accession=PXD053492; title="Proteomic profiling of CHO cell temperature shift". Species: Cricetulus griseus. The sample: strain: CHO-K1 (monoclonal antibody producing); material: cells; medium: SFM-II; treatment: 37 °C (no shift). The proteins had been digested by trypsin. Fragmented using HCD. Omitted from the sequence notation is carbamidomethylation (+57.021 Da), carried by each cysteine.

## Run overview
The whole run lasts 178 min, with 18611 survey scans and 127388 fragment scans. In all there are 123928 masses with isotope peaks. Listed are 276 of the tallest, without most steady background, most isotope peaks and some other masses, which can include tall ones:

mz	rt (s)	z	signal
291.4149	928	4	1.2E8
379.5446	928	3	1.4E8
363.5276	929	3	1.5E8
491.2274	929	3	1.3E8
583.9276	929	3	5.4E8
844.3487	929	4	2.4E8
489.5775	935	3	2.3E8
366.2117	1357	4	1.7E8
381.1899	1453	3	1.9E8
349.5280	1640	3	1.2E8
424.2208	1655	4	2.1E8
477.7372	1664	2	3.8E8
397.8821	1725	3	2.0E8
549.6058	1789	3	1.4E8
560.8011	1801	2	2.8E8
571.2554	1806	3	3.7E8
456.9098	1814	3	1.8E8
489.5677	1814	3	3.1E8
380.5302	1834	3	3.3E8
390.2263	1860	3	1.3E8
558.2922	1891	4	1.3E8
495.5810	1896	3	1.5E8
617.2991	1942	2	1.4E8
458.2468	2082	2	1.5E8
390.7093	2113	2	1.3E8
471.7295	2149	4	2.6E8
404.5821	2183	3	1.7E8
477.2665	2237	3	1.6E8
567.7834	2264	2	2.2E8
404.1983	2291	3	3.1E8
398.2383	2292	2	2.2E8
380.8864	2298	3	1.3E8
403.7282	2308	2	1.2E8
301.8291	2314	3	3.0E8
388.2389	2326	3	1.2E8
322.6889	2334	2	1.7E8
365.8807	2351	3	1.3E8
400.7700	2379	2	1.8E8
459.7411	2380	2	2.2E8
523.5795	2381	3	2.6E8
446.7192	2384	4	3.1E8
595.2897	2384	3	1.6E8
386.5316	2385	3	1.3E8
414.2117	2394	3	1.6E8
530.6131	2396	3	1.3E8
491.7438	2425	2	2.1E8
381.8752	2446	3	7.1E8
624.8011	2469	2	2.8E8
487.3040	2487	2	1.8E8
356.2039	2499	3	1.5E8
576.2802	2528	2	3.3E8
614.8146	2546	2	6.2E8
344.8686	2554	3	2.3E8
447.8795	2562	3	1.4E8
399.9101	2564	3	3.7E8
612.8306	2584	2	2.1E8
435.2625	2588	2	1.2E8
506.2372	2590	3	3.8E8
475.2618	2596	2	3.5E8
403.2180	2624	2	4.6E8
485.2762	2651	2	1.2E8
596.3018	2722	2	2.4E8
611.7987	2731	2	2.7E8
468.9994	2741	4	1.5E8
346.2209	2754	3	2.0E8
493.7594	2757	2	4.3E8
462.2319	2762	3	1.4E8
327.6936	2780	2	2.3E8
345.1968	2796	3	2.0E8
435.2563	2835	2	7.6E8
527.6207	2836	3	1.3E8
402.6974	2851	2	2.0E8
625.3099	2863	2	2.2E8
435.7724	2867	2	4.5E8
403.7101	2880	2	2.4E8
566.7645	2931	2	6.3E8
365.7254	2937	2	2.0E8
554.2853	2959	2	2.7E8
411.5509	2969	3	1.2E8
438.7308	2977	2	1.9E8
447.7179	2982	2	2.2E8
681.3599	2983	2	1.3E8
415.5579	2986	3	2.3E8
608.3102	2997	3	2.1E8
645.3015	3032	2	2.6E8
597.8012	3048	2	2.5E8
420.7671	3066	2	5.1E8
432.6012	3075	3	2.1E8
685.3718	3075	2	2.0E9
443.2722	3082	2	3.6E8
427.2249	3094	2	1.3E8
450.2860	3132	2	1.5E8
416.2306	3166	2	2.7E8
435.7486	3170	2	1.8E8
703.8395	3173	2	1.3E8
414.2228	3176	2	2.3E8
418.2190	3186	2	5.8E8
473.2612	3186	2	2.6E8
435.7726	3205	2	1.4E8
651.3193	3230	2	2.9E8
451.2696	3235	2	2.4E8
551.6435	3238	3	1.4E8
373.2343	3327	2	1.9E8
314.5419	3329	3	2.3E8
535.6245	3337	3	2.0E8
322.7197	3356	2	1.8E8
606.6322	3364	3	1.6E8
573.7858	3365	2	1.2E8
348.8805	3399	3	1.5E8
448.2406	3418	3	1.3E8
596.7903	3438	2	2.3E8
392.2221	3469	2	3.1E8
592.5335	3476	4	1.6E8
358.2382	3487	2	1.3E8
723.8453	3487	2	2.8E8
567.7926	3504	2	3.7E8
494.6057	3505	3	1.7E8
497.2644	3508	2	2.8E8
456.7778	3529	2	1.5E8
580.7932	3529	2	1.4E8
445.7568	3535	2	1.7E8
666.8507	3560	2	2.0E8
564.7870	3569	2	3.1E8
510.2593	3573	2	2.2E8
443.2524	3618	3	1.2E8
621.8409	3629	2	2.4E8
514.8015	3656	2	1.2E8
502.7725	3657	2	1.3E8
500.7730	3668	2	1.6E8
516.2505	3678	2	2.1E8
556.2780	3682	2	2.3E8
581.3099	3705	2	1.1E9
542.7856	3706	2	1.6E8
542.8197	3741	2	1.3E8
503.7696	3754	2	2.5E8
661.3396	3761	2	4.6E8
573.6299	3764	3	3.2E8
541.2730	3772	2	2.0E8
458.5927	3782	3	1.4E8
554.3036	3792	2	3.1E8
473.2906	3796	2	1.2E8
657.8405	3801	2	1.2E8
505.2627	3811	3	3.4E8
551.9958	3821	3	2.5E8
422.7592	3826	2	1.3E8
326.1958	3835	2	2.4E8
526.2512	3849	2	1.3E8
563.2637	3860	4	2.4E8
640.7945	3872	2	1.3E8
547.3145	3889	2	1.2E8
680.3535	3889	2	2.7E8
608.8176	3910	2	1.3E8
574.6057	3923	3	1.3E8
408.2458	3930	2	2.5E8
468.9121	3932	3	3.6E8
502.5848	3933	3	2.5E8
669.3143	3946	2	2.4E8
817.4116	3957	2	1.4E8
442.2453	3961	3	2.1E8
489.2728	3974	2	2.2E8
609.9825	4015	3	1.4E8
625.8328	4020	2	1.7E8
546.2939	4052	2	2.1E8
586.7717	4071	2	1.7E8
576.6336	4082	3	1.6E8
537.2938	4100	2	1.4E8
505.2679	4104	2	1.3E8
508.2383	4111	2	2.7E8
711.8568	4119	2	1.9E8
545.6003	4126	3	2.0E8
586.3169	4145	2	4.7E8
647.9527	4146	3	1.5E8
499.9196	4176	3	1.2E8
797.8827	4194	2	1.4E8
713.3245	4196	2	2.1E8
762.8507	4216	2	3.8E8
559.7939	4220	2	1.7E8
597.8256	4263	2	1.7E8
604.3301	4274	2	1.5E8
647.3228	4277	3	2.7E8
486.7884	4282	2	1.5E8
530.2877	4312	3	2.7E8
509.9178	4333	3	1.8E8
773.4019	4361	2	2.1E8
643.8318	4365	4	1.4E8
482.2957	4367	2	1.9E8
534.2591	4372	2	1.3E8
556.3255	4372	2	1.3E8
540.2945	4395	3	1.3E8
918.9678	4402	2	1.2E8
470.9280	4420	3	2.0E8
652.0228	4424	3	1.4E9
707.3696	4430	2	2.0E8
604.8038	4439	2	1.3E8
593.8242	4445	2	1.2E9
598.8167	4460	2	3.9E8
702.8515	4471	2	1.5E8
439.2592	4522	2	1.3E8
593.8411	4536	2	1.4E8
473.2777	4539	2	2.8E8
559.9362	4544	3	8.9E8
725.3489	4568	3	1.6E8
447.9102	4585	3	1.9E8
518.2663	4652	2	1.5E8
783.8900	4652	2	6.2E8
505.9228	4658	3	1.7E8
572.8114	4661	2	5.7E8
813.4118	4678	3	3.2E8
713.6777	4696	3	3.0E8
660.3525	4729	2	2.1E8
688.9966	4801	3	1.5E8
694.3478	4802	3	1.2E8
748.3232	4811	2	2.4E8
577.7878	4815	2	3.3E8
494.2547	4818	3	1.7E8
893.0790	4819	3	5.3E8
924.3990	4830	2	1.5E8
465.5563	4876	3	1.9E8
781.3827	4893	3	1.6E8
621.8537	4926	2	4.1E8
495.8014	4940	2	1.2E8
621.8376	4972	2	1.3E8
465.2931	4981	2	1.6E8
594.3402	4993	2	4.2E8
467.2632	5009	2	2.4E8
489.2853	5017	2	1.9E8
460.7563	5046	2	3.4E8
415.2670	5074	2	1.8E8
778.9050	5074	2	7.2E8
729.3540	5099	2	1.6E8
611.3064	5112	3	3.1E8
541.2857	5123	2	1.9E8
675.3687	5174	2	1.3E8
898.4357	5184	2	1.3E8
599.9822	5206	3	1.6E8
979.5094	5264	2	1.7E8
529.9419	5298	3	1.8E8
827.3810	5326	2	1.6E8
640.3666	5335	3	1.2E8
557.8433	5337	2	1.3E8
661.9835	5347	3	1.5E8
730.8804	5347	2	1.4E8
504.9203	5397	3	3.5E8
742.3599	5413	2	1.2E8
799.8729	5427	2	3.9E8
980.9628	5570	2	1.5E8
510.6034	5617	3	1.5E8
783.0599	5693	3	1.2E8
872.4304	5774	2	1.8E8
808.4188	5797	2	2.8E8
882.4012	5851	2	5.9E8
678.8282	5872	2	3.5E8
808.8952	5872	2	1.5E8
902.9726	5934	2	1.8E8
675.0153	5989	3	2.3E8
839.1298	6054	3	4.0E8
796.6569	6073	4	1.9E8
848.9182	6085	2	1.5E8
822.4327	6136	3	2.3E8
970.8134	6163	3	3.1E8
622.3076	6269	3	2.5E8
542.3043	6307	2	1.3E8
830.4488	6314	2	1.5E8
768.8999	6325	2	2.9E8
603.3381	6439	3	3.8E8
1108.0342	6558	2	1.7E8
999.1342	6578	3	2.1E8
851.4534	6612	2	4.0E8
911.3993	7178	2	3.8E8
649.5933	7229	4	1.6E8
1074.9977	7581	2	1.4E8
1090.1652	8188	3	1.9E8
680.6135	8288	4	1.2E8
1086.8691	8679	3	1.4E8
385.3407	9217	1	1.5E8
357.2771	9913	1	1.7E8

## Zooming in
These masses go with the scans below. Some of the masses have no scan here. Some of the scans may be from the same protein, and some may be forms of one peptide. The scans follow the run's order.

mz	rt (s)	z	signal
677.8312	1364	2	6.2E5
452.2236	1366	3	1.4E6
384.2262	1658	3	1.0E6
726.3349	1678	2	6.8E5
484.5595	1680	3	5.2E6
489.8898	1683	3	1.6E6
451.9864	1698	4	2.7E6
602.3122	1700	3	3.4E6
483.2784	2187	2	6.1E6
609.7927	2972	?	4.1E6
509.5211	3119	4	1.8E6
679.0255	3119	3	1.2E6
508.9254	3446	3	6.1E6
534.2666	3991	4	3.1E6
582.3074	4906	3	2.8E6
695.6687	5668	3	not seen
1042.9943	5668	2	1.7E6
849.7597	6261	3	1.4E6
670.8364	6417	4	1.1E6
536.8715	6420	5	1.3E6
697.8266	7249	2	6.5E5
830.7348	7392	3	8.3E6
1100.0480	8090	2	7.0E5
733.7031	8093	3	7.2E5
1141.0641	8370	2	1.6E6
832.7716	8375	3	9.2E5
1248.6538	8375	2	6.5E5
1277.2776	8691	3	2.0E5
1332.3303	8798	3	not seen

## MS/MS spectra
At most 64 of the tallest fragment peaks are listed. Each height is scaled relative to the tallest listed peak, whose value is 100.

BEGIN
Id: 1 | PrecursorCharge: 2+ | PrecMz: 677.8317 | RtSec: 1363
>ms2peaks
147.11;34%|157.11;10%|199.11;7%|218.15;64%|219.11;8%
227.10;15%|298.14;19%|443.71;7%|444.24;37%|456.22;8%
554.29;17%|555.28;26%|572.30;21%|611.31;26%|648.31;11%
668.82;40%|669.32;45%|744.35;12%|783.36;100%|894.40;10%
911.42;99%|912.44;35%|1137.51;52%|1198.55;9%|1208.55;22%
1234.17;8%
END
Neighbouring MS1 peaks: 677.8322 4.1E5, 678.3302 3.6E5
Fragment matches:
mz,ion
147.11,y1
218.15,y2
444.24,y4
572.30,y5
744.35,y7
1198.55,y11
611.31,b5
783.36,b7
911.42,b8
456.22,b8++
1137.51,b10
1208.55,b11
554.29,y5-H2O
555.28,y5-NH3
668.82,precursor-H2O++
669.32,precursor-NH3++
199.11,internal PE-CO
227.10,internal PE
298.14,internal PEA
Potential peptides:
1. RPLEDGDQPEAK	0.99

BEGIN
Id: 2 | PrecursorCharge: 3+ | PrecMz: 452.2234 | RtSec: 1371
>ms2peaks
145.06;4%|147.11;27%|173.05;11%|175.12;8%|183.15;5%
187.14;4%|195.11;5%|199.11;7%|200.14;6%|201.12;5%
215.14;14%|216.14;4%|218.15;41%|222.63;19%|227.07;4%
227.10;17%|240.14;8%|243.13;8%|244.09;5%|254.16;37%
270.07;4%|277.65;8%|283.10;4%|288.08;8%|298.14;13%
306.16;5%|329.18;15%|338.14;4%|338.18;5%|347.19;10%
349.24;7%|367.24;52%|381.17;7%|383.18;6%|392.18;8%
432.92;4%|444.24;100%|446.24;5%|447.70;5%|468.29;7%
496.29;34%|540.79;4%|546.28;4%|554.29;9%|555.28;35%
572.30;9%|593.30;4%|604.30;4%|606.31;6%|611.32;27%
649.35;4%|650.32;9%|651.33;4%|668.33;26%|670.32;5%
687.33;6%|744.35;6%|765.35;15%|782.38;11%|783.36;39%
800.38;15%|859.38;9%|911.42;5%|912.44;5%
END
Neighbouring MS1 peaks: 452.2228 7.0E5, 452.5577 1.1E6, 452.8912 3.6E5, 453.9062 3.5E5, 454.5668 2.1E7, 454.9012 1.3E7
The same neutral mass as scan 1, in a different charge state and at about the same time. Recurring here: scan 1's b5, b7, b8, y1, y2, y4, y5 and y7.
Fragment matches:
mz,ion
147.11,y1
218.15,y2
347.19,y3
444.24,y4
222.63,y4++
572.30,y5
687.33,y6
744.35,y7
859.38,y8
254.16,b2
367.24,b3
496.29,b4
611.32,b5
306.16,b5++
668.33,b6
783.36,b7
392.18,b7++
911.42,b8
200.14,y2-H2O
201.12,y2-NH3
329.18,y3-H2O
554.29,y5-H2O
555.28,y5-NH3
277.65,y5-H2O++
349.24,b3-H2O
175.12,b3-H2O++
240.14,b4-NH3++
593.30,b5-H2O
650.32,b6-H2O
765.35,b7-H2O
383.18,b7-H2O++
447.70,b8-NH3++
468.29,a4
145.06,internal DG-CO
173.05,internal DG
199.11,internal PE-CO
215.14,internal LE-CO
227.10,internal PE
243.13,internal LE
244.09,internal DQ
288.08,internal DGD
298.14,internal PEA
Potential peptides:
1. RPLEDGDQPEAK	0.99

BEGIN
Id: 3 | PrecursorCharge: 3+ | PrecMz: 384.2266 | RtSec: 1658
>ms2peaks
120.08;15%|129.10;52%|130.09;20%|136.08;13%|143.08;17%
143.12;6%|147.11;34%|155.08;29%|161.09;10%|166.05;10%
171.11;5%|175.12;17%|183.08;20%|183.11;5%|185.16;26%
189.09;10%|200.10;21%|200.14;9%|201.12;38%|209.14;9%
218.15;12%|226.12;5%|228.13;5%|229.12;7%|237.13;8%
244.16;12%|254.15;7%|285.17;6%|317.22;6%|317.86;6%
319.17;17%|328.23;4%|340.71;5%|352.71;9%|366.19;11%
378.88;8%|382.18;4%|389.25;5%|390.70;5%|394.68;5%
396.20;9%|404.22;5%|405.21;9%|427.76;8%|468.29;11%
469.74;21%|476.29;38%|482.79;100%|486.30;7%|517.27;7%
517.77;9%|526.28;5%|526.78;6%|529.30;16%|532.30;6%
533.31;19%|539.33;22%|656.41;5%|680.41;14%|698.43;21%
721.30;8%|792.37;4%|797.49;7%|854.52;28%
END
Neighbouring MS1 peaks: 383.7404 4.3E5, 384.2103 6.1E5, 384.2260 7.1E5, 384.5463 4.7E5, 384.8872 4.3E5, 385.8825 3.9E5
Fragment matches:
mz,ion
147.11,y1
698.43,y6
797.49,y7
854.52,y8
427.76,y8++
476.29,y9++
317.86,y9+++
200.10,b2
129.10,y1-H2O
130.09,y1-NH3
183.08,b2-NH3
254.15,internal PGV
Potential peptides:
1. AQPGVGLRPQK	0.99

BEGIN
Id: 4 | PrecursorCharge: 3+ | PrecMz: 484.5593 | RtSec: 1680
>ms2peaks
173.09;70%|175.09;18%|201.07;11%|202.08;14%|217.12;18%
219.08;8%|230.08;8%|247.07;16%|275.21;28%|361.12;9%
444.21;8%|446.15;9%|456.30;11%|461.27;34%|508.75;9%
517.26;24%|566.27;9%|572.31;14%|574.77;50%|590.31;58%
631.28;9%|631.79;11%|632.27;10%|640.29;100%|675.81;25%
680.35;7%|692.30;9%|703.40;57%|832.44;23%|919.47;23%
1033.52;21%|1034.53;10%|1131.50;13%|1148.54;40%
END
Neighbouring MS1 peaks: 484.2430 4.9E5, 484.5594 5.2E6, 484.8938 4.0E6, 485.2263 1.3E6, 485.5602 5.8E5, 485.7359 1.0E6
Fragment matches:
mz,ion
275.21,y2
461.27,y4
590.31,y5
703.40,y6
832.44,y7
919.47,y8
1033.52,y9
517.26,y9++
1148.54,y10
574.77,y10++
640.29,y11++
675.81,y12++
173.09,b2
572.31,y5-H2O
566.27,y10-NH3++
631.28,y11-H2O++
631.79,y11-NH3++
202.08,internal NS
219.08,internal MD-CO
230.08,internal DN
247.07,internal MD
361.12,internal MDN
444.21,internal NSEI
446.15,internal DNSE
Potential peptides:
1. TAMDNSEIEGEKK	0.99

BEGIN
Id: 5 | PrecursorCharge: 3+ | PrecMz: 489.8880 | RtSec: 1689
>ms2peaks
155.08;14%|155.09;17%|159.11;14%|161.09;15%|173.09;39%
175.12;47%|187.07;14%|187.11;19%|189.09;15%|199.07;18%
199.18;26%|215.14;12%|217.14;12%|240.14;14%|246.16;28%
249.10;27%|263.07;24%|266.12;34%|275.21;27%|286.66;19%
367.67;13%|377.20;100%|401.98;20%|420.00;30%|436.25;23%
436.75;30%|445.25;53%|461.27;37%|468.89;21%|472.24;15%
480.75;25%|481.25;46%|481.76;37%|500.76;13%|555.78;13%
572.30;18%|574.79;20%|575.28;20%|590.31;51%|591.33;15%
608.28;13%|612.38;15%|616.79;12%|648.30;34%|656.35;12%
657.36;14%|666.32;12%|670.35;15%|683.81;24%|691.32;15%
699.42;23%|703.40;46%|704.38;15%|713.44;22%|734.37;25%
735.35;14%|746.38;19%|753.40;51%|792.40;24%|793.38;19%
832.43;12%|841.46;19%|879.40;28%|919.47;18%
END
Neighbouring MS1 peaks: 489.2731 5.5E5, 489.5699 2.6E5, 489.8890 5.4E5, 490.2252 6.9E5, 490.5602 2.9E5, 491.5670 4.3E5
Against scan 4, the neutral mass is about 15.99 Da heavier. Shared peaks include scan 4's b2, y2, y4, y5, y6 and y8. Shifted by that mass, divided by the ion's charge: that scan's y11++ to 648.30, y12++ to 683.81.
Fragment matches:
mz,ion
275.21,y2
461.27,y4
590.31,y5
703.40,y6
919.47,y8
648.30,y11++
683.81,y12++
173.09,b2
572.30,y5-H2O
286.66,y5-H2O++
155.08,b2-H2O
Potential peptides:
1. TAM[Oxidation]DNSEIEGEKK	0.90

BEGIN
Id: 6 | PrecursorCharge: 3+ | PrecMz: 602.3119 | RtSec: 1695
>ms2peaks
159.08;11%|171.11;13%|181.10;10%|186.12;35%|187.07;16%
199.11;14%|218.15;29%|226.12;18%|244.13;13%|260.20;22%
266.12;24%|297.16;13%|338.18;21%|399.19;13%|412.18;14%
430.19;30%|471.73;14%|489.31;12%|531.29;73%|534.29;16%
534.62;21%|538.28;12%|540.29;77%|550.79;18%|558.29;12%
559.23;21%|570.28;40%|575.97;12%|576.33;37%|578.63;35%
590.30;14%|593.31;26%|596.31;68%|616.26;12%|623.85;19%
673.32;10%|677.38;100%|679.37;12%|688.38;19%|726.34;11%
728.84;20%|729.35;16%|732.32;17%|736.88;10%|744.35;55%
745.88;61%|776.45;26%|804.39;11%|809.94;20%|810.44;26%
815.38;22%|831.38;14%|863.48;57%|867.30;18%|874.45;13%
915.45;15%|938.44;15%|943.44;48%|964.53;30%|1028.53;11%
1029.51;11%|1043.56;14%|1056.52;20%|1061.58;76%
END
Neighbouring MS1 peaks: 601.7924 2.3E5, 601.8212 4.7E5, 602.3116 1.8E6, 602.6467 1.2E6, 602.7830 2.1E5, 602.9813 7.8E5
Fragment matches:
mz,ion
218.15,y2
489.31,y5
576.33,y6
677.38,y7
776.45,y8
863.48,y9
964.53,y10
1061.58,y11
531.29,y11++
623.85,y13++
688.38,y14++
745.88,y15++
809.94,y16++
540.29,y16+++
578.63,y17+++
187.07,b2
430.19,b4
559.23,b5
616.26,b6
744.35,b7
471.73,b9++
1043.56,y11-H2O
679.37,y14-H2O++
736.88,y15-H2O++
297.16,b3-H2O
412.18,b4-H2O
726.34,b7-H2O
728.84,b15-H2O++
159.08,a2
596.31,precursor-H2O+++
171.11,internal PT-CO
181.10,internal PT-H2O
186.12,internal GK
199.11,internal PT
244.13,internal DK
810.44,y16++ iso1
Potential peptides:
1. ADKDEGKPTSVTSGTLAK	0.99

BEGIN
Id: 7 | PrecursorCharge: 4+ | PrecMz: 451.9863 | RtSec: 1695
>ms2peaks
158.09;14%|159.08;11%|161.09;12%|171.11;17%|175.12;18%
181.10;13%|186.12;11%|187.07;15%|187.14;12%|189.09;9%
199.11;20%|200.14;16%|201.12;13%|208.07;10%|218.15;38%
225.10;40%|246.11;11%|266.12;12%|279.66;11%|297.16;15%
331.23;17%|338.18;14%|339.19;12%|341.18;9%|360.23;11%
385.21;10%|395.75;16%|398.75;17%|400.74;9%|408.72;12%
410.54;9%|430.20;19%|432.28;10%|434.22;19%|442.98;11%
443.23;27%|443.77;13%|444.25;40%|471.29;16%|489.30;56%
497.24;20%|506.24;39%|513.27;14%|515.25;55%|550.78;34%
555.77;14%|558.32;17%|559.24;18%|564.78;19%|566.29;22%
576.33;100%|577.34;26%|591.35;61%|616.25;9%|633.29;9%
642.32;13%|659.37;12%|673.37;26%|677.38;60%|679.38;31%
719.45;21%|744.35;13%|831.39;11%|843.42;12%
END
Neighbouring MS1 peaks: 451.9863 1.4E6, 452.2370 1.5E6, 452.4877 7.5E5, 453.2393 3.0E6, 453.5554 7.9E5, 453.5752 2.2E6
Same neutral mass as scan 6, in a different charge state and at about the same time. Recurring here: that scan's b4, b5, b6, b7, y2, y5, y6 and y7.
Fragment matches:
mz,ion
218.15,y2
331.23,y3
432.28,y4
489.30,y5
576.33,y6
677.38,y7
339.19,y7++
187.07,b2
430.20,b4
559.24,b5
616.25,b6
744.35,b7
515.25,b10++
564.78,b11++
410.54,b12+++
200.14,y2-H2O
201.12,y2-NH3
471.29,y5-H2O
558.32,y6-H2O
279.66,y6-H2O++
659.37,y7-H2O
679.38,y14-H2O++
297.16,b3-H2O
506.24,b10-H2O++
555.77,b11-H2O++
159.08,a2
161.09,internal TS-CO
171.11,internal PT-CO
181.10,internal PT-H2O
186.12,internal GK
189.09,internal TS
199.11,internal PT
246.11,internal TSG
385.21,internal PTSV
Potential peptides:
1. ADKDEGKPTSVTSGTLAK	0.99

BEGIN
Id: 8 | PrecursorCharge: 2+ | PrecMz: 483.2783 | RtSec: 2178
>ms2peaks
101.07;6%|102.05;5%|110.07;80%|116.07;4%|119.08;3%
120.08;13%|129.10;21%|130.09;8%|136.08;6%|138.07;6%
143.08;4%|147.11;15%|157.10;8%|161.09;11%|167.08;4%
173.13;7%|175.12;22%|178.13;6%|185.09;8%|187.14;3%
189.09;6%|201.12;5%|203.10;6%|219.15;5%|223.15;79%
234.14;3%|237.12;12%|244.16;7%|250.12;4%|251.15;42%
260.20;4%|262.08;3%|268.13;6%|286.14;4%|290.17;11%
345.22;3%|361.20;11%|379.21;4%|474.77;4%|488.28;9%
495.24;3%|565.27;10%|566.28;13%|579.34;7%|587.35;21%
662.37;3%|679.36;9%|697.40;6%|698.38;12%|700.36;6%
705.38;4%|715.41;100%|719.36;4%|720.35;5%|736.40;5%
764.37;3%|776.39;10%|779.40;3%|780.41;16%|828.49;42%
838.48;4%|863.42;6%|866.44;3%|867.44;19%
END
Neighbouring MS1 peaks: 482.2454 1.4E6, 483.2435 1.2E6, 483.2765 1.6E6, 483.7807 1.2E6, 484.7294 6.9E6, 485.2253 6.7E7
Fragment matches:
mz,ion
175.12,y1
488.28,y4
587.35,y5
715.41,y6
828.49,y7
251.15,b2
379.21,b3
697.40,y6-H2O
698.38,y6-NH3
361.20,b3-H2O
223.15,a2
474.77,precursor-NH3++
101.07,immonium Q
102.05,immonium E
110.07,immonium H
Potential peptides:
1. HIQVALER	0.99

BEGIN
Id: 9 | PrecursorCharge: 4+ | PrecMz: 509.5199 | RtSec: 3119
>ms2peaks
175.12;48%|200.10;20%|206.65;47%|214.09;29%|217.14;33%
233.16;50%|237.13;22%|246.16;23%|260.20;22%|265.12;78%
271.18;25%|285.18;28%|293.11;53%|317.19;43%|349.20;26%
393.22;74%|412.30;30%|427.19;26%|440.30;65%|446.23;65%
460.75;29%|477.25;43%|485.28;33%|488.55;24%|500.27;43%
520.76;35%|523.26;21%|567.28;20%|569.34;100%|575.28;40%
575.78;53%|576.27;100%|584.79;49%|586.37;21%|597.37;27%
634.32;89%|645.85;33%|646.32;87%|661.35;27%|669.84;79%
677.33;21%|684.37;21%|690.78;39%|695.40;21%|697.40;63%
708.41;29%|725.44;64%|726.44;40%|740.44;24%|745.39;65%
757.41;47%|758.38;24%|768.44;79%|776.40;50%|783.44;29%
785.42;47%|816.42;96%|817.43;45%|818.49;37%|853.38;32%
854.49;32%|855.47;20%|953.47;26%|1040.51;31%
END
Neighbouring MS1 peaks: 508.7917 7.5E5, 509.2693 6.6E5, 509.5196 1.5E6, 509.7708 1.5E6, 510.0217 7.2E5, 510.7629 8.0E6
Fragment matches:
mz,ion
175.12,y1
246.16,y2
317.19,y3
446.23,y4
575.28,y5
646.32,y6
745.39,y7
816.42,y8
953.47,y9
477.25,y9++
1040.51,y10
520.76,y10++
584.79,y11++
634.32,y12++
669.84,y13++
440.30,b4
569.34,b5
285.18,b5++
697.40,b6
349.20,b6++
768.44,b7
645.85,b12++
695.40,b13++
575.78,y11-H2O++
576.27,y11-NH3++
412.30,a4
740.44,a7
200.10,internal QA
Potential peptides:
1. LRGIEQAVQSHAVAEEAAR	0.99

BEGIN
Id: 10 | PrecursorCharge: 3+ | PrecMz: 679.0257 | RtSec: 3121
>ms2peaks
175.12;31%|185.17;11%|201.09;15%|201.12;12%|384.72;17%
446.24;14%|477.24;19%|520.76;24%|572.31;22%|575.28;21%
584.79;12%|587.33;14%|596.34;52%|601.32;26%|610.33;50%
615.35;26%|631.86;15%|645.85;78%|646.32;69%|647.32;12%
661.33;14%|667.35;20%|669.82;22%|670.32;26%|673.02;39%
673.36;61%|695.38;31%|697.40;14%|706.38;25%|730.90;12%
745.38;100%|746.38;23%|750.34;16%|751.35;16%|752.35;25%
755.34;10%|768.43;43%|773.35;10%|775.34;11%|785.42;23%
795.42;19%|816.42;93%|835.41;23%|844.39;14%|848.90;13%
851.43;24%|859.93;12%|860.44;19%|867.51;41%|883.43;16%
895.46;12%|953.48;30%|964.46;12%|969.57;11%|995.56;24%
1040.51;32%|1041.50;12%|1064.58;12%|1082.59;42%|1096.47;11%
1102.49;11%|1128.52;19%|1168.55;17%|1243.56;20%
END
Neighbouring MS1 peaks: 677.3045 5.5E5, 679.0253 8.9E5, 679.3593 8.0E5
Same neutral mass as scan 9, in a different charge state and at about the same time. Shared peaks include that scan's y6, y7, y8, y9, y9++, y10, y10++ and y11++.
Fragment matches:
mz,ion
175.12,y1
446.24,y4
575.28,y5
646.32,y6
745.38,y7
816.42,y8
953.48,y9
477.24,y9++
1040.51,y10
520.76,y10++
1168.55,y11
584.79,y11++
883.43,y17++
697.40,b6
768.43,b7
384.72,b7++
867.51,b8
995.56,b9
1082.59,b10
610.33,b11++
645.85,b12++
695.38,b13++
730.90,b14++
795.42,b15++
859.93,b16++
895.46,b17++
661.33,y13-NH3++
1064.58,b10-H2O
601.32,b11-H2O++
851.43,b16-NH3++
673.02,precursor-H2O+++
673.36,precursor-NH3+++
201.09,internal AE
860.44,b16++ iso1
Potential peptides:
1. LRGIEQAVQSHAVAEEAAR	0.99
Probable second peptide in the scan: GHAYSVTGAEEVESSGSLQK, 3+, precursor 679.32. Ions: y7 706.38, b8 773.35, y8 835.41, b9 844.39

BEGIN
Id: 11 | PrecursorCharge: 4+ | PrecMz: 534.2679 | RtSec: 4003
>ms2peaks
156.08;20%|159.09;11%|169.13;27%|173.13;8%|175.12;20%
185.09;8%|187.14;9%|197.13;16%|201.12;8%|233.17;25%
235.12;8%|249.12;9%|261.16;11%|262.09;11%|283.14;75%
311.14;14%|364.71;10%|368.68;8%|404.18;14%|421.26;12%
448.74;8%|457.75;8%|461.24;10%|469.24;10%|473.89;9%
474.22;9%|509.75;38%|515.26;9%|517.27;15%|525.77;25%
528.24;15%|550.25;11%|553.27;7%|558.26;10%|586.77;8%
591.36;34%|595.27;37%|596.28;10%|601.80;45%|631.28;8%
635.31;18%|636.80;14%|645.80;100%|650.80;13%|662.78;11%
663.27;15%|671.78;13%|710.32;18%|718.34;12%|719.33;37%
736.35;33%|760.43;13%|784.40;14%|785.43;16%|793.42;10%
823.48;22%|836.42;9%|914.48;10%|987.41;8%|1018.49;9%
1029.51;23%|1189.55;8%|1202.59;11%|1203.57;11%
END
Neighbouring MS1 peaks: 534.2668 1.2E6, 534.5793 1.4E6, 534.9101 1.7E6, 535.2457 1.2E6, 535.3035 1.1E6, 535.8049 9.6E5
Fragment matches:
mz,ion
784.40,y6
461.24,y7++
1018.49,y8
509.75,y8++
553.27,y9++
1202.59,y10
601.80,y10++
635.31,b5
736.35,b6
368.68,b6++
1029.51,b9
515.26,b9++
185.09,b3-H2O++
718.34,b6-H2O
719.33,b6-NH3
914.48,b8-H2O
Potential peptides:
1. KEETFTPVPSPHYMEITK	0.90

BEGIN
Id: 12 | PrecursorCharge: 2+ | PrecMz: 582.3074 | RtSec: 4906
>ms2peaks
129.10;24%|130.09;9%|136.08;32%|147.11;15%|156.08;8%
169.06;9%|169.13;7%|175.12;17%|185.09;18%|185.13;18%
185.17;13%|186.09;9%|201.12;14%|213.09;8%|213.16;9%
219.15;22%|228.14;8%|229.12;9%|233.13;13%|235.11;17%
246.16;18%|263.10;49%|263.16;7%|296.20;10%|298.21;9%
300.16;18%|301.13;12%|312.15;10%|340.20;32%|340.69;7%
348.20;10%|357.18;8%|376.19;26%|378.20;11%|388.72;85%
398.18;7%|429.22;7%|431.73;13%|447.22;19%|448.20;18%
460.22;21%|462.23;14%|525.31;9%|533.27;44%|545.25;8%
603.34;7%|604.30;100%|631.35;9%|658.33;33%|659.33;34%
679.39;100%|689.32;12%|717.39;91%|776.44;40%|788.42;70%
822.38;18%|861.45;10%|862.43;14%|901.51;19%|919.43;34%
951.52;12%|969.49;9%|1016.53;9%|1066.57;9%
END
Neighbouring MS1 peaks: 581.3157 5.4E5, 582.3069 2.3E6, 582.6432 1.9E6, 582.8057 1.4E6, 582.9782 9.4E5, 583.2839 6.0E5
Fragment matches:
mz,ion
175.12,y1
246.16,y2
462.23,y4
533.27,y5
604.30,y6
717.39,y7
788.42,y8
901.51,y9
1016.53,y10
263.10,b2
376.19,b3
447.22,b4
631.35,b6
429.22,b4-H2O
235.11,a2
300.16,internal DLA
Potential peptides:
1. FDLALAASEAR	0.99
Probable second peptide in the scan: LPHYFPVDPPGPVGPR, 3+, precursor 582.30. Ions: b3 348.20, y5 525.31, b5 658.33, y7 679.39, y8 776.44

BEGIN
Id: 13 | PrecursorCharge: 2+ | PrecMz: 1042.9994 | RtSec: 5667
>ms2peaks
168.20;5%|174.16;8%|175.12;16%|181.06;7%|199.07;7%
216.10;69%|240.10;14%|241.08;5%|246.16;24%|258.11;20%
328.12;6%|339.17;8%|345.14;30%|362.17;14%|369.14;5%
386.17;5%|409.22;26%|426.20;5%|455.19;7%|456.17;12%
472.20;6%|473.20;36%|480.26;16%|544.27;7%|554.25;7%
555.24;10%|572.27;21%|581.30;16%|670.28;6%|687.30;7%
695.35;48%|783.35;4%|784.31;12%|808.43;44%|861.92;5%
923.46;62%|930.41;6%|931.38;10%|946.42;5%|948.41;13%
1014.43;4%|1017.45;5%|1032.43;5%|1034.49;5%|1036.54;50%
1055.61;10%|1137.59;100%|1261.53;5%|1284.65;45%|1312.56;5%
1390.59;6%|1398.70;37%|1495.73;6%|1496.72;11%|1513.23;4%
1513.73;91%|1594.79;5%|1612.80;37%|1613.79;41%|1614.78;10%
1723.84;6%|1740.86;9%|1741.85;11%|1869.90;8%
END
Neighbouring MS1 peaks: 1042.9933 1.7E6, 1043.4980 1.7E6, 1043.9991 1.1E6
Fragment matches:
mz,ion
175.12,y1
246.16,y2
409.22,y3
480.26,y4
581.30,y5
695.35,y6
808.43,y7
923.46,y8
1036.54,y9
1137.59,y10
1284.65,y11
1398.70,y12
1513.73,y13
1612.80,y14
1740.86,y15
1869.90,y16
216.10,b2
345.14,b3
473.20,b4
572.27,b5
687.30,b6
948.41,b8
1495.73,y13-H2O
1594.79,y14-H2O
861.92,y15-H2O++
199.07,b2-NH3
328.12,b3-NH3
455.19,b4-H2O
456.17,b4-NH3
554.25,b5-H2O
555.24,b5-NH3
784.31,b7-NH3
931.38,b8-NH3
1032.43,b9-NH3
544.27,a5
1034.49,precursor-NH3++
240.10,internal QE-H2O
258.11,internal QE
386.17,internal QEQ
472.20,internal EQVD
1613.79,y14 iso1
1741.85,y15 iso1
Potential peptides:
1. SQEQVDNFTLDINTAYAR	0.99

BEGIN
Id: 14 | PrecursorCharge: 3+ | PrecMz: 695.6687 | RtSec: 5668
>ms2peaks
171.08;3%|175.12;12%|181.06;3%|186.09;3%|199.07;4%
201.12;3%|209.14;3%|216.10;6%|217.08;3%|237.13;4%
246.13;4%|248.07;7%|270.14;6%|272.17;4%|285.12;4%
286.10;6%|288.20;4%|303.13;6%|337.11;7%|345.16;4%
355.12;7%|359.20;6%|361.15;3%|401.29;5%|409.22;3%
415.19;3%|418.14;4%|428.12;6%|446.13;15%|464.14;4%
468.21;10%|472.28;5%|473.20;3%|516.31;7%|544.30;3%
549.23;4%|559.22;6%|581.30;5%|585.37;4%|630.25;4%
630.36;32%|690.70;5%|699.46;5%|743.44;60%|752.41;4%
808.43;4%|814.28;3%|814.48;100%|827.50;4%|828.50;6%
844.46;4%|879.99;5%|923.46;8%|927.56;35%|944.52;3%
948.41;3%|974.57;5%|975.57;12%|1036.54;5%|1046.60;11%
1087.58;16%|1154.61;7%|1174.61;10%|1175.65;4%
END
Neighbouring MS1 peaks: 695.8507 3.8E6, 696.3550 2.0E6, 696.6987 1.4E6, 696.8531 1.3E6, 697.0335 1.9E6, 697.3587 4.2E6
Same neutral mass as scan 13, in a different charge state and at about the same time. Recurring here: scan 13's b4, b8, y1, y3, y5, y7, y8 and y9.
Fragment matches:
mz,ion
175.12,y1
409.22,y3
581.30,y5
808.43,y7
923.46,y8
1036.54,y9
216.10,b2
473.20,b4
948.41,b8
199.07,b2-NH3
Potential peptides:
1. SQEQVDNFTLDINTAYAR	0.90
Probable second peptide in the scan: ESSCLALNDLLR, 2+, precursor 695.85. Ions: b2 217.08, y2 288.20, y3 401.29, b4 464.14, y4 516.31, y5 630.36, y6 743.44, y7 814.48, y8 927.56

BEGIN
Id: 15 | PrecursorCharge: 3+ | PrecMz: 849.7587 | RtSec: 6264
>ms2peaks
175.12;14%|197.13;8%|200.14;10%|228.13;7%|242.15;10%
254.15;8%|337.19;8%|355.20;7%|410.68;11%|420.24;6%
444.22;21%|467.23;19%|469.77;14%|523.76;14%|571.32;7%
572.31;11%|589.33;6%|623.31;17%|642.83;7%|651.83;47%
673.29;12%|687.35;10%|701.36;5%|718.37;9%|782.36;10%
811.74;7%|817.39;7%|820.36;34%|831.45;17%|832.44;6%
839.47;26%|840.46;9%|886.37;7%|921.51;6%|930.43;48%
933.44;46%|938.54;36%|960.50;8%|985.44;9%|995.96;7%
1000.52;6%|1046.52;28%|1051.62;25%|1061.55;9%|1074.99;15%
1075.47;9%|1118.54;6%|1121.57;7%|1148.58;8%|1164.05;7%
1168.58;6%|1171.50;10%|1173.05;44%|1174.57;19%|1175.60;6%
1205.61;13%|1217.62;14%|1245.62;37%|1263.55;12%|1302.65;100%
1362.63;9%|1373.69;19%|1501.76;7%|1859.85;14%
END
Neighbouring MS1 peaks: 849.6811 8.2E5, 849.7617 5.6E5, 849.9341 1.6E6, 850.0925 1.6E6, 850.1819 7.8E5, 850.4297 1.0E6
Fragment matches:
mz,ion
175.12,y1
589.33,y5
718.37,y6
831.45,y7
960.50,y8
1061.55,y9
1148.58,y10
1205.61,y11
1302.65,y12
651.83,y12++
1373.69,y13
687.35,y13++
1501.76,y14
673.29,b6
820.36,b7
410.68,b7++
933.44,b8
467.23,b8++
1046.52,b9
523.76,b9++
1174.57,b10
1245.62,b11
623.31,b11++
571.32,y5-H2O
572.31,y5-NH3
701.36,y6-NH3
642.83,y12-H2O++
1217.62,a11
242.15,internal LQ
Potential peptides:
1. RGDESQFLLQAPGSTELEELTAR	0.99

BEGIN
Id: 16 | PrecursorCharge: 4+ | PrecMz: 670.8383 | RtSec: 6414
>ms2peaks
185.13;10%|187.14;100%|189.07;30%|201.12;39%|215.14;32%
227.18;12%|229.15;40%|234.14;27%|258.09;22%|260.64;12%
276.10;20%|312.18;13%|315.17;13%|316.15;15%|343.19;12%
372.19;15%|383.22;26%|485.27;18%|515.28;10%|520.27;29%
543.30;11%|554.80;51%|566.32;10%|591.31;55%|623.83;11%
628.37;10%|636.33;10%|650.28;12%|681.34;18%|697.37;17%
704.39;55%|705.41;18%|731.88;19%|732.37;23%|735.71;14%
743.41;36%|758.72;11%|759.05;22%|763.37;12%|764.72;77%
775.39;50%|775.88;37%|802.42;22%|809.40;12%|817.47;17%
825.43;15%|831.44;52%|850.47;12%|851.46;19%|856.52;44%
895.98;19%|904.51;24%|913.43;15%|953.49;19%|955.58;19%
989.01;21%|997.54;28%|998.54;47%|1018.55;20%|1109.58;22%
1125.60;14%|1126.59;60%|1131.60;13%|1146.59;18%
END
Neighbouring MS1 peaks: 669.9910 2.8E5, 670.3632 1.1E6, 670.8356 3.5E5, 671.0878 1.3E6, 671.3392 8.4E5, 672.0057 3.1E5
Fragment matches:
mz,ion
312.18,y2
383.22,y3
520.27,y4
260.64,y4++
591.31,y5
704.39,y6
817.47,y7
904.51,y8
1018.55,y9
566.32,y10++
623.83,y11++
681.34,y12++
731.88,y13++
775.39,y14++
895.98,y16++
953.49,y17++
989.01,y18++
697.37,y19+++
735.71,y20+++
1146.59,y21++
764.72,y21+++
802.42,y22+++
831.44,y23+++
189.07,b2
276.10,b3
258.09,b3-H2O
185.13,internal LA
201.12,internal SI
227.18,internal LI
315.17,internal ADK
316.15,internal ISD
Potential peptides:
1. GMSISDLADKLSTDDLNSLIAHAHR	0.99

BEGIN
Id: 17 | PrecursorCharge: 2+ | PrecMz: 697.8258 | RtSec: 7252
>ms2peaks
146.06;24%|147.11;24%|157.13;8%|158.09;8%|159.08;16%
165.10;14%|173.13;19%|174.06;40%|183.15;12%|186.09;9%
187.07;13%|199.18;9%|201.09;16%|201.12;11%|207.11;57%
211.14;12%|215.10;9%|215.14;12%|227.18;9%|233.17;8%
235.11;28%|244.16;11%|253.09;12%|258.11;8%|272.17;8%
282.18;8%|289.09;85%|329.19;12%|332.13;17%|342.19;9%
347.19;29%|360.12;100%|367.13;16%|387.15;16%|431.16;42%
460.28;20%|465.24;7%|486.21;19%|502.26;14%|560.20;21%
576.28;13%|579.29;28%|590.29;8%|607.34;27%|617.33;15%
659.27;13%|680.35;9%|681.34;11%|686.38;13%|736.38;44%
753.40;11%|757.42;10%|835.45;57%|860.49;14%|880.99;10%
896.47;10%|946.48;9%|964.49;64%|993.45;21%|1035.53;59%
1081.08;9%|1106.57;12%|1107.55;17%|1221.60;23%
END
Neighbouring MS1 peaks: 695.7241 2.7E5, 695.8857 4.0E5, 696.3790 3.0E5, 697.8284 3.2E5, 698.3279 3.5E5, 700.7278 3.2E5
Fragment matches:
mz,ion
147.11,y1
347.19,y3
460.28,y4
607.34,y5
736.38,y6
835.45,y7
964.49,y8
1035.53,y9
1106.57,y10
1221.60,y11
174.06,b1
289.09,b2
360.12,b3
431.16,b4
560.20,b5
659.27,b6
946.48,y8-H2O
146.06,a1
332.13,a3
159.08,internal DA-CO
187.07,internal DA
201.09,internal AE
258.11,internal DAA
387.15,internal DAAE
Potential peptides:
1. [Acetyl]-MDAAEVEFLAEK	0.99

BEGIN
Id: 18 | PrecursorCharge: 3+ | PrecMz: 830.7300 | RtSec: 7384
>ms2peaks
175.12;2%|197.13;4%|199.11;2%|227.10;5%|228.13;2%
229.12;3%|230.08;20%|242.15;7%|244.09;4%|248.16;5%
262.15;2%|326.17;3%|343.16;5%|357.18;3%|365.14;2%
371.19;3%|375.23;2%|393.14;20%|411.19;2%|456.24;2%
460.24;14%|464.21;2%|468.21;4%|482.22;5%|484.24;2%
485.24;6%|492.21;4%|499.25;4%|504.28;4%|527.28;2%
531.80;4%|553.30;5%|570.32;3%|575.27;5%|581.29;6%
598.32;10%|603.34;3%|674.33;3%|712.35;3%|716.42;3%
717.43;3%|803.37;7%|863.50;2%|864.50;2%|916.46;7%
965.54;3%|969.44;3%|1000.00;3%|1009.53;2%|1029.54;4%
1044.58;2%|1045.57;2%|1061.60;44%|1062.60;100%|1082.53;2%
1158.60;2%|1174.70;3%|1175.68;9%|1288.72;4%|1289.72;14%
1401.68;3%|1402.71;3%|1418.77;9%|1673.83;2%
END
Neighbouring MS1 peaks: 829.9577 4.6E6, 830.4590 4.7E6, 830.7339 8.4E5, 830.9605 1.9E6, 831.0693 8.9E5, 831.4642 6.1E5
Fragment matches:
mz,ion
248.16,y2
460.24,y4
575.27,y5
674.33,y6
803.37,y7
916.46,y8
1029.54,y9
1158.60,y10
1401.68,y12
230.08,b2
393.14,b3
492.21,b4
365.14,a3
464.21,a4
326.17,internal VPE
357.18,internal LDQ
371.19,internal QEI
484.24,internal PEVSA
Potential peptides:
1. DNYVPEVSALDQEIIEVDPDTK at M+1	0.50
2. DNYVPEVSALDQ[Deamidated]EIIEVDPDTK	0.25
The extra dalton could be deamidation or an isotope peak.

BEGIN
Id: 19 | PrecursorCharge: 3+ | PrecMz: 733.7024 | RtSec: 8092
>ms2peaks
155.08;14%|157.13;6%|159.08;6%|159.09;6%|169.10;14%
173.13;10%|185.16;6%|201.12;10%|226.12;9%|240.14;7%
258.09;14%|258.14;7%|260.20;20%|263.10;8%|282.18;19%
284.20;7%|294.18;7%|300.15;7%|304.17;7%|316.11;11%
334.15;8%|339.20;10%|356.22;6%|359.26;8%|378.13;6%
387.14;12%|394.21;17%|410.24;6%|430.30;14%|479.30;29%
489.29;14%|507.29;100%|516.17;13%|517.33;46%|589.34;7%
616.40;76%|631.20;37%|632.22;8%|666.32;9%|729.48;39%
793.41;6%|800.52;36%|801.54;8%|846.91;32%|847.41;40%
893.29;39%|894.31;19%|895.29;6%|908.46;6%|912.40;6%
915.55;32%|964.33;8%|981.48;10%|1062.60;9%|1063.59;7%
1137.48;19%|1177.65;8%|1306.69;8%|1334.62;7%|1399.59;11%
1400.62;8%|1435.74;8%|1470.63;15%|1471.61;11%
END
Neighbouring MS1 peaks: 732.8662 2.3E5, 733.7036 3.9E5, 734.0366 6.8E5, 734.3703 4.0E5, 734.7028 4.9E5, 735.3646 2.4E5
Fragment matches:
mz,ion
260.20,y2
359.26,y3
430.30,y4
517.33,y5
616.40,y6
729.48,y7
800.52,y8
915.55,y9
1062.60,y10
1177.65,y11
1306.69,y12
1435.74,y13
846.91,y15++
155.08,b2
226.12,b3
394.21,b5
507.29,b6
1137.48,b11
1399.59,b13
1470.63,b14
489.29,b6-H2O
479.30,a6
159.08,internal SA
169.10,internal PA
240.14,internal APA
258.09,internal PC
258.14,internal VSA
263.10,internal DF
282.18,internal PAL
284.20,internal ALV
300.15,internal DAL
378.13,internal DFD
631.20,internal PCEED
847.41,y15++ iso1
Potential peptides:
1. GPAPALPCEEDFDALVSAVIK	0.99

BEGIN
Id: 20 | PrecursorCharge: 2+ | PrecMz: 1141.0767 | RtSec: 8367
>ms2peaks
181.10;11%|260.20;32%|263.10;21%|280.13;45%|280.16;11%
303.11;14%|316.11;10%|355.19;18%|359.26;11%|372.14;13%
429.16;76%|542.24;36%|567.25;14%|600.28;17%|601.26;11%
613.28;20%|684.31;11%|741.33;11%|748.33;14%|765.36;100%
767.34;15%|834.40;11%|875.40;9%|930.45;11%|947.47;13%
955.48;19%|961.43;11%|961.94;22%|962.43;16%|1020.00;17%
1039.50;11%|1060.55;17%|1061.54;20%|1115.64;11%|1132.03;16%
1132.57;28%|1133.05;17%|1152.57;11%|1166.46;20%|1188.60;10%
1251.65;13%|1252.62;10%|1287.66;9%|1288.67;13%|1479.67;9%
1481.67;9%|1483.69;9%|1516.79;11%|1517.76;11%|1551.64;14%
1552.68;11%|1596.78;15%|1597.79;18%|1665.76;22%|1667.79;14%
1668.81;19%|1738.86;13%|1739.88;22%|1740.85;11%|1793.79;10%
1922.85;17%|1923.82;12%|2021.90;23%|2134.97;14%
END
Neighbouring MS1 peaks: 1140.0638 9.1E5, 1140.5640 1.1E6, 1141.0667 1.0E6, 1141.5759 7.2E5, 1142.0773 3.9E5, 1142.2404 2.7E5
Fragment matches:
mz,ion
280.13,y2
567.25,y5
765.36,y7
947.47,b9
1060.55,b10
1188.60,b11
1287.66,b12
1516.79,b14
263.10,y2-NH3
748.33,y7-NH3
875.40,y8-H2O
930.45,b9-NH3
1596.78,b15-NH3
1132.57,precursor-NH3++
303.11,internal GMN
355.19,internal PTVG
600.28,internal PTVGMN
1288.67,b12 iso1
1597.79,b15-NH3 iso1
Potential peptides:
1. LLDFGSLSNLQVTQPTVGMNF	0.90

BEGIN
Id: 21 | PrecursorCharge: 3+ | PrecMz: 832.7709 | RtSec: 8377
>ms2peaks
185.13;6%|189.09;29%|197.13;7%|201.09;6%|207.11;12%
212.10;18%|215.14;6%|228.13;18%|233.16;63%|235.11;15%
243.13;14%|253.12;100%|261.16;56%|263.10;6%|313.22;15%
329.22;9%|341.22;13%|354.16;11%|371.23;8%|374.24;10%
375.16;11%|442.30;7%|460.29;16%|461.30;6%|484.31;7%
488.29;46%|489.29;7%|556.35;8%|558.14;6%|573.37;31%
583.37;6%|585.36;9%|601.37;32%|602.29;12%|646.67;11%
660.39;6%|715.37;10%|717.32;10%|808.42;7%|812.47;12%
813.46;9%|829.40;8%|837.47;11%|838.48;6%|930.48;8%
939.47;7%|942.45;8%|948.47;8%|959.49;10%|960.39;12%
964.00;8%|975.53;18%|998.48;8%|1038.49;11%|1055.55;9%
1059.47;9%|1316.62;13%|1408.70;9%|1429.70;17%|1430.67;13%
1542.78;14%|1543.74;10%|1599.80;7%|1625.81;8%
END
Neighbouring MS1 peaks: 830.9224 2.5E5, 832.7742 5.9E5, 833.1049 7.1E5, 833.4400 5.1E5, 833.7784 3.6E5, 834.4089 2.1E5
Fragment matches:
mz,ion
253.12,y2
354.16,y3
837.47,y7
1408.70,y12
948.47,y16++
261.16,b2
374.24,b3
488.29,b5
601.37,b6
812.47,b8
975.53,b9
235.11,y2-H2O
939.47,y16-H2O++
583.37,b6-H2O
1543.74,b14-NH3
233.16,a2
460.29,a5
573.37,a6
189.09,internal TS
197.13,internal LT-H2O
212.10,internal PN
215.14,internal LT
228.13,internal LN
243.13,internal EL
341.22,internal IGGL
371.23,internal KEL
484.31,internal KELL
717.32,internal PNYLND
Potential peptides:
1. LFIGGLPNYLNDDQVKELLTSF	0.90

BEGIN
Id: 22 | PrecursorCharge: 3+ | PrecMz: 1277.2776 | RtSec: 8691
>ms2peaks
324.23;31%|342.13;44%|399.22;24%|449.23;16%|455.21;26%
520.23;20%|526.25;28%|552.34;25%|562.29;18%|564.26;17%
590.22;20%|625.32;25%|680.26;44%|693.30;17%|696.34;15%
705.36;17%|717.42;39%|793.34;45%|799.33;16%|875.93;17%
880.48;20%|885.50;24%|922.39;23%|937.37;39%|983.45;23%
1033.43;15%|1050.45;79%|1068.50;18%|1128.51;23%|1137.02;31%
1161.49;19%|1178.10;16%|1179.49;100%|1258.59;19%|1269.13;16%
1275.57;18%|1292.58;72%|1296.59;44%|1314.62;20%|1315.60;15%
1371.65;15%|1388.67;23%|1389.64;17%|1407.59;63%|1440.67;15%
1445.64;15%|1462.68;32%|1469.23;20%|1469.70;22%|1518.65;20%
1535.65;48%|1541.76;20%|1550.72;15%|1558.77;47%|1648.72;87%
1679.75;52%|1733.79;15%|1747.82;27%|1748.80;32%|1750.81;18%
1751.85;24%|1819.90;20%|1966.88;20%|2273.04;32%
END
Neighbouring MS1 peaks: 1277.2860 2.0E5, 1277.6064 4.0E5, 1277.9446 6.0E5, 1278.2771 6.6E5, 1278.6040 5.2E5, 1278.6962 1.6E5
Fragment matches:
mz,ion
449.23,y4
564.26,y5
693.30,y6
937.37,y8
1050.45,y9
1179.49,y10
1292.58,y11
1462.68,y13
1679.75,y15
1750.81,y16
1966.88,y18
1128.51,b11
1314.62,b13
1033.43,y9-NH3
1161.49,y10-H2O
1275.57,y11-NH3
1388.67,y12-NH3
1445.64,y13-NH3
1733.79,y16-NH3
1296.59,b13-H2O
324.23,internal PLL
Potential peptides:
1. DLPGVADTEETSVPLLLIDTAGCGLLELDEEDSQSK	0.90

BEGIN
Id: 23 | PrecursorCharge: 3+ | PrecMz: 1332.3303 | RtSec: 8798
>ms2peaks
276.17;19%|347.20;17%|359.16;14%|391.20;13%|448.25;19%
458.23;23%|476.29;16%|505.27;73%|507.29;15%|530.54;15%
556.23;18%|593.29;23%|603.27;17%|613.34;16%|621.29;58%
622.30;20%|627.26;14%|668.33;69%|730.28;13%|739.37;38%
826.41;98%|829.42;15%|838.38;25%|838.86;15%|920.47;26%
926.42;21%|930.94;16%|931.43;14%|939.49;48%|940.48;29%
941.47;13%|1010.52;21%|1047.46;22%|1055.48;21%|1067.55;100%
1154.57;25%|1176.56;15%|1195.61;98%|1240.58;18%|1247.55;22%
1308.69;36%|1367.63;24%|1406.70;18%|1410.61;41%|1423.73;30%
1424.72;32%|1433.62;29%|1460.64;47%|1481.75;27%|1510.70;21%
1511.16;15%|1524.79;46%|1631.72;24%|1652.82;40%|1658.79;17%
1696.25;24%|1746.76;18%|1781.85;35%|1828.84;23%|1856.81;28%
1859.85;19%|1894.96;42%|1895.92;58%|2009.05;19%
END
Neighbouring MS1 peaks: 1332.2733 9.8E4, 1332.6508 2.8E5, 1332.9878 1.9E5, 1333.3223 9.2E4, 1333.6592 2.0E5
Fragment matches:
mz,ion
276.17,y2
347.20,y3
448.25,y4
505.27,y5
668.33,y6
739.37,y7
826.41,y8
939.49,y9
1010.52,y10
1067.55,y11
1195.61,y12
1308.69,y13
1423.73,y14
1524.79,y15
1652.82,y16
1781.85,y17
1894.96,y18
458.23,b4
621.29,b5
1047.46,b9
1247.55,b11
1433.62,b12
1859.85,b16
1406.70,y14-NH3
603.27,b5-H2O
593.29,a5
359.16,internal TEQ
556.23,internal PDDVE
627.26,internal PDDVEA
Potential peptides:
1. VTEQYPDDVEAWIELAQILEQTDIQGALSAYGTATR	0.90

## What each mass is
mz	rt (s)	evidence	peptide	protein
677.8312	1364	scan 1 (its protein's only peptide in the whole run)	RPLEDGDQPEAK	Far upstream element-binding protein 1 (A0A098KXA8) (rests on one peptide)
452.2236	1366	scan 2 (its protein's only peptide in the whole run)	RPLEDGDQPEAK	Far upstream element-binding protein 1 (A0A098KXA8) (rests on one peptide)
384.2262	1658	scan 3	AQPGVGLRPQK	Ighmbp2
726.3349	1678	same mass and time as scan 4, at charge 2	TAMDNSEIEGEKK	Immt
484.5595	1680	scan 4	TAMDNSEIEGEKK	Immt
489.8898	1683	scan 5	TAM[Oxidation]DNSEIEGEKK	Immt
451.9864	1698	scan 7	ADKDEGKPTSVTSGTLAK	a variant or close relative of Immt
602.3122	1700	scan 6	ADKDEGKPTSVTSGTLAK	a variant or close relative of Immt
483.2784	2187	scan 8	HIQVALER	Immt
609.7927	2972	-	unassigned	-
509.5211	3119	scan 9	LRGIEQAVQSHAVAEEAAR	Immt
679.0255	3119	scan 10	LRGIEQAVQSHAVAEEAAR	Immt
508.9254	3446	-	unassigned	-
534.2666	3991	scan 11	KEETFTPVPSPHYMEITK	Gins2
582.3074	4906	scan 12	FDLALAASEAR	Ctr9
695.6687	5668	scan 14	SQEQVDNFTLDINTAYAR	Immt
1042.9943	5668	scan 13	SQEQVDNFTLDINTAYAR	Immt
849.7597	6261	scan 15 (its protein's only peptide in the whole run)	RGDESQFLLQAPGSTELEELTAR	Cfap298 (rests on one peptide)
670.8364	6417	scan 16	GMSISDLADKLSTDDLNSLIAHAHR	Immt
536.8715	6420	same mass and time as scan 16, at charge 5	GMSISDLADKLSTDDLNSLIAHAHR	Immt
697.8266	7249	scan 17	[Acetyl]-MDAAEVEFLAEK	Gins2
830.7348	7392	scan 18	DNYVPEVSALDQEIIEVDPDTK at M+1 (only a guess)	RPS17, if the peptide is right
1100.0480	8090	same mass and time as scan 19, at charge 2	GPAPALPCEEDFDALVSAVIK	Ighmbp2
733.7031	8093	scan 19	GPAPALPCEEDFDALVSAVIK	Ighmbp2
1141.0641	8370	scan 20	LLDFGSLSNLQVTQPTVGMNF	RPS17
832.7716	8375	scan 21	LFIGGLPNYLNDDQVKELLTSF	U2af2
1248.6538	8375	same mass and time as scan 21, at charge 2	LFIGGLPNYLNDDQVKELLTSF	U2af2
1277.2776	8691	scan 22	DLPGVADTEETSVPLLLIDTAGCGLLELDEEDSQSK	Ighmbp2
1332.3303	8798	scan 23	VTEQYPDDVEAWIELAQILEQTDIQGALSAYGTATR	Ctr9

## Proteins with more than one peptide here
- Scans 3, 19 and 22: 3 peptides of DNA-binding protein SMUBP-2 (Ighmbp2, G3IEZ7). These scans cover residues 473-508, 842-852 and 864-884 of its 987 residues.
- Scans 4, 5, 6, 7, 8, 9, 10, 13, 14 and 16: 6 peptides of MICOS complex subunit MIC60 (Immt, A0A9J7JX72) or of its close relatives.
- Scans 11 and 17: 2 peptides of DNA replication complex GINS protein PSF2 (Gins2, A0A3L7HTU3). These scans cover residues 1-12 and 80-97 of its 185 residues.
- Scans 12 and 23: 2 peptides of RNA polymerase-associated protein CTR9 homolog (Ctr9, G3HYL1). These scans cover residues 404-439 and 805-815 of its 1171 residues.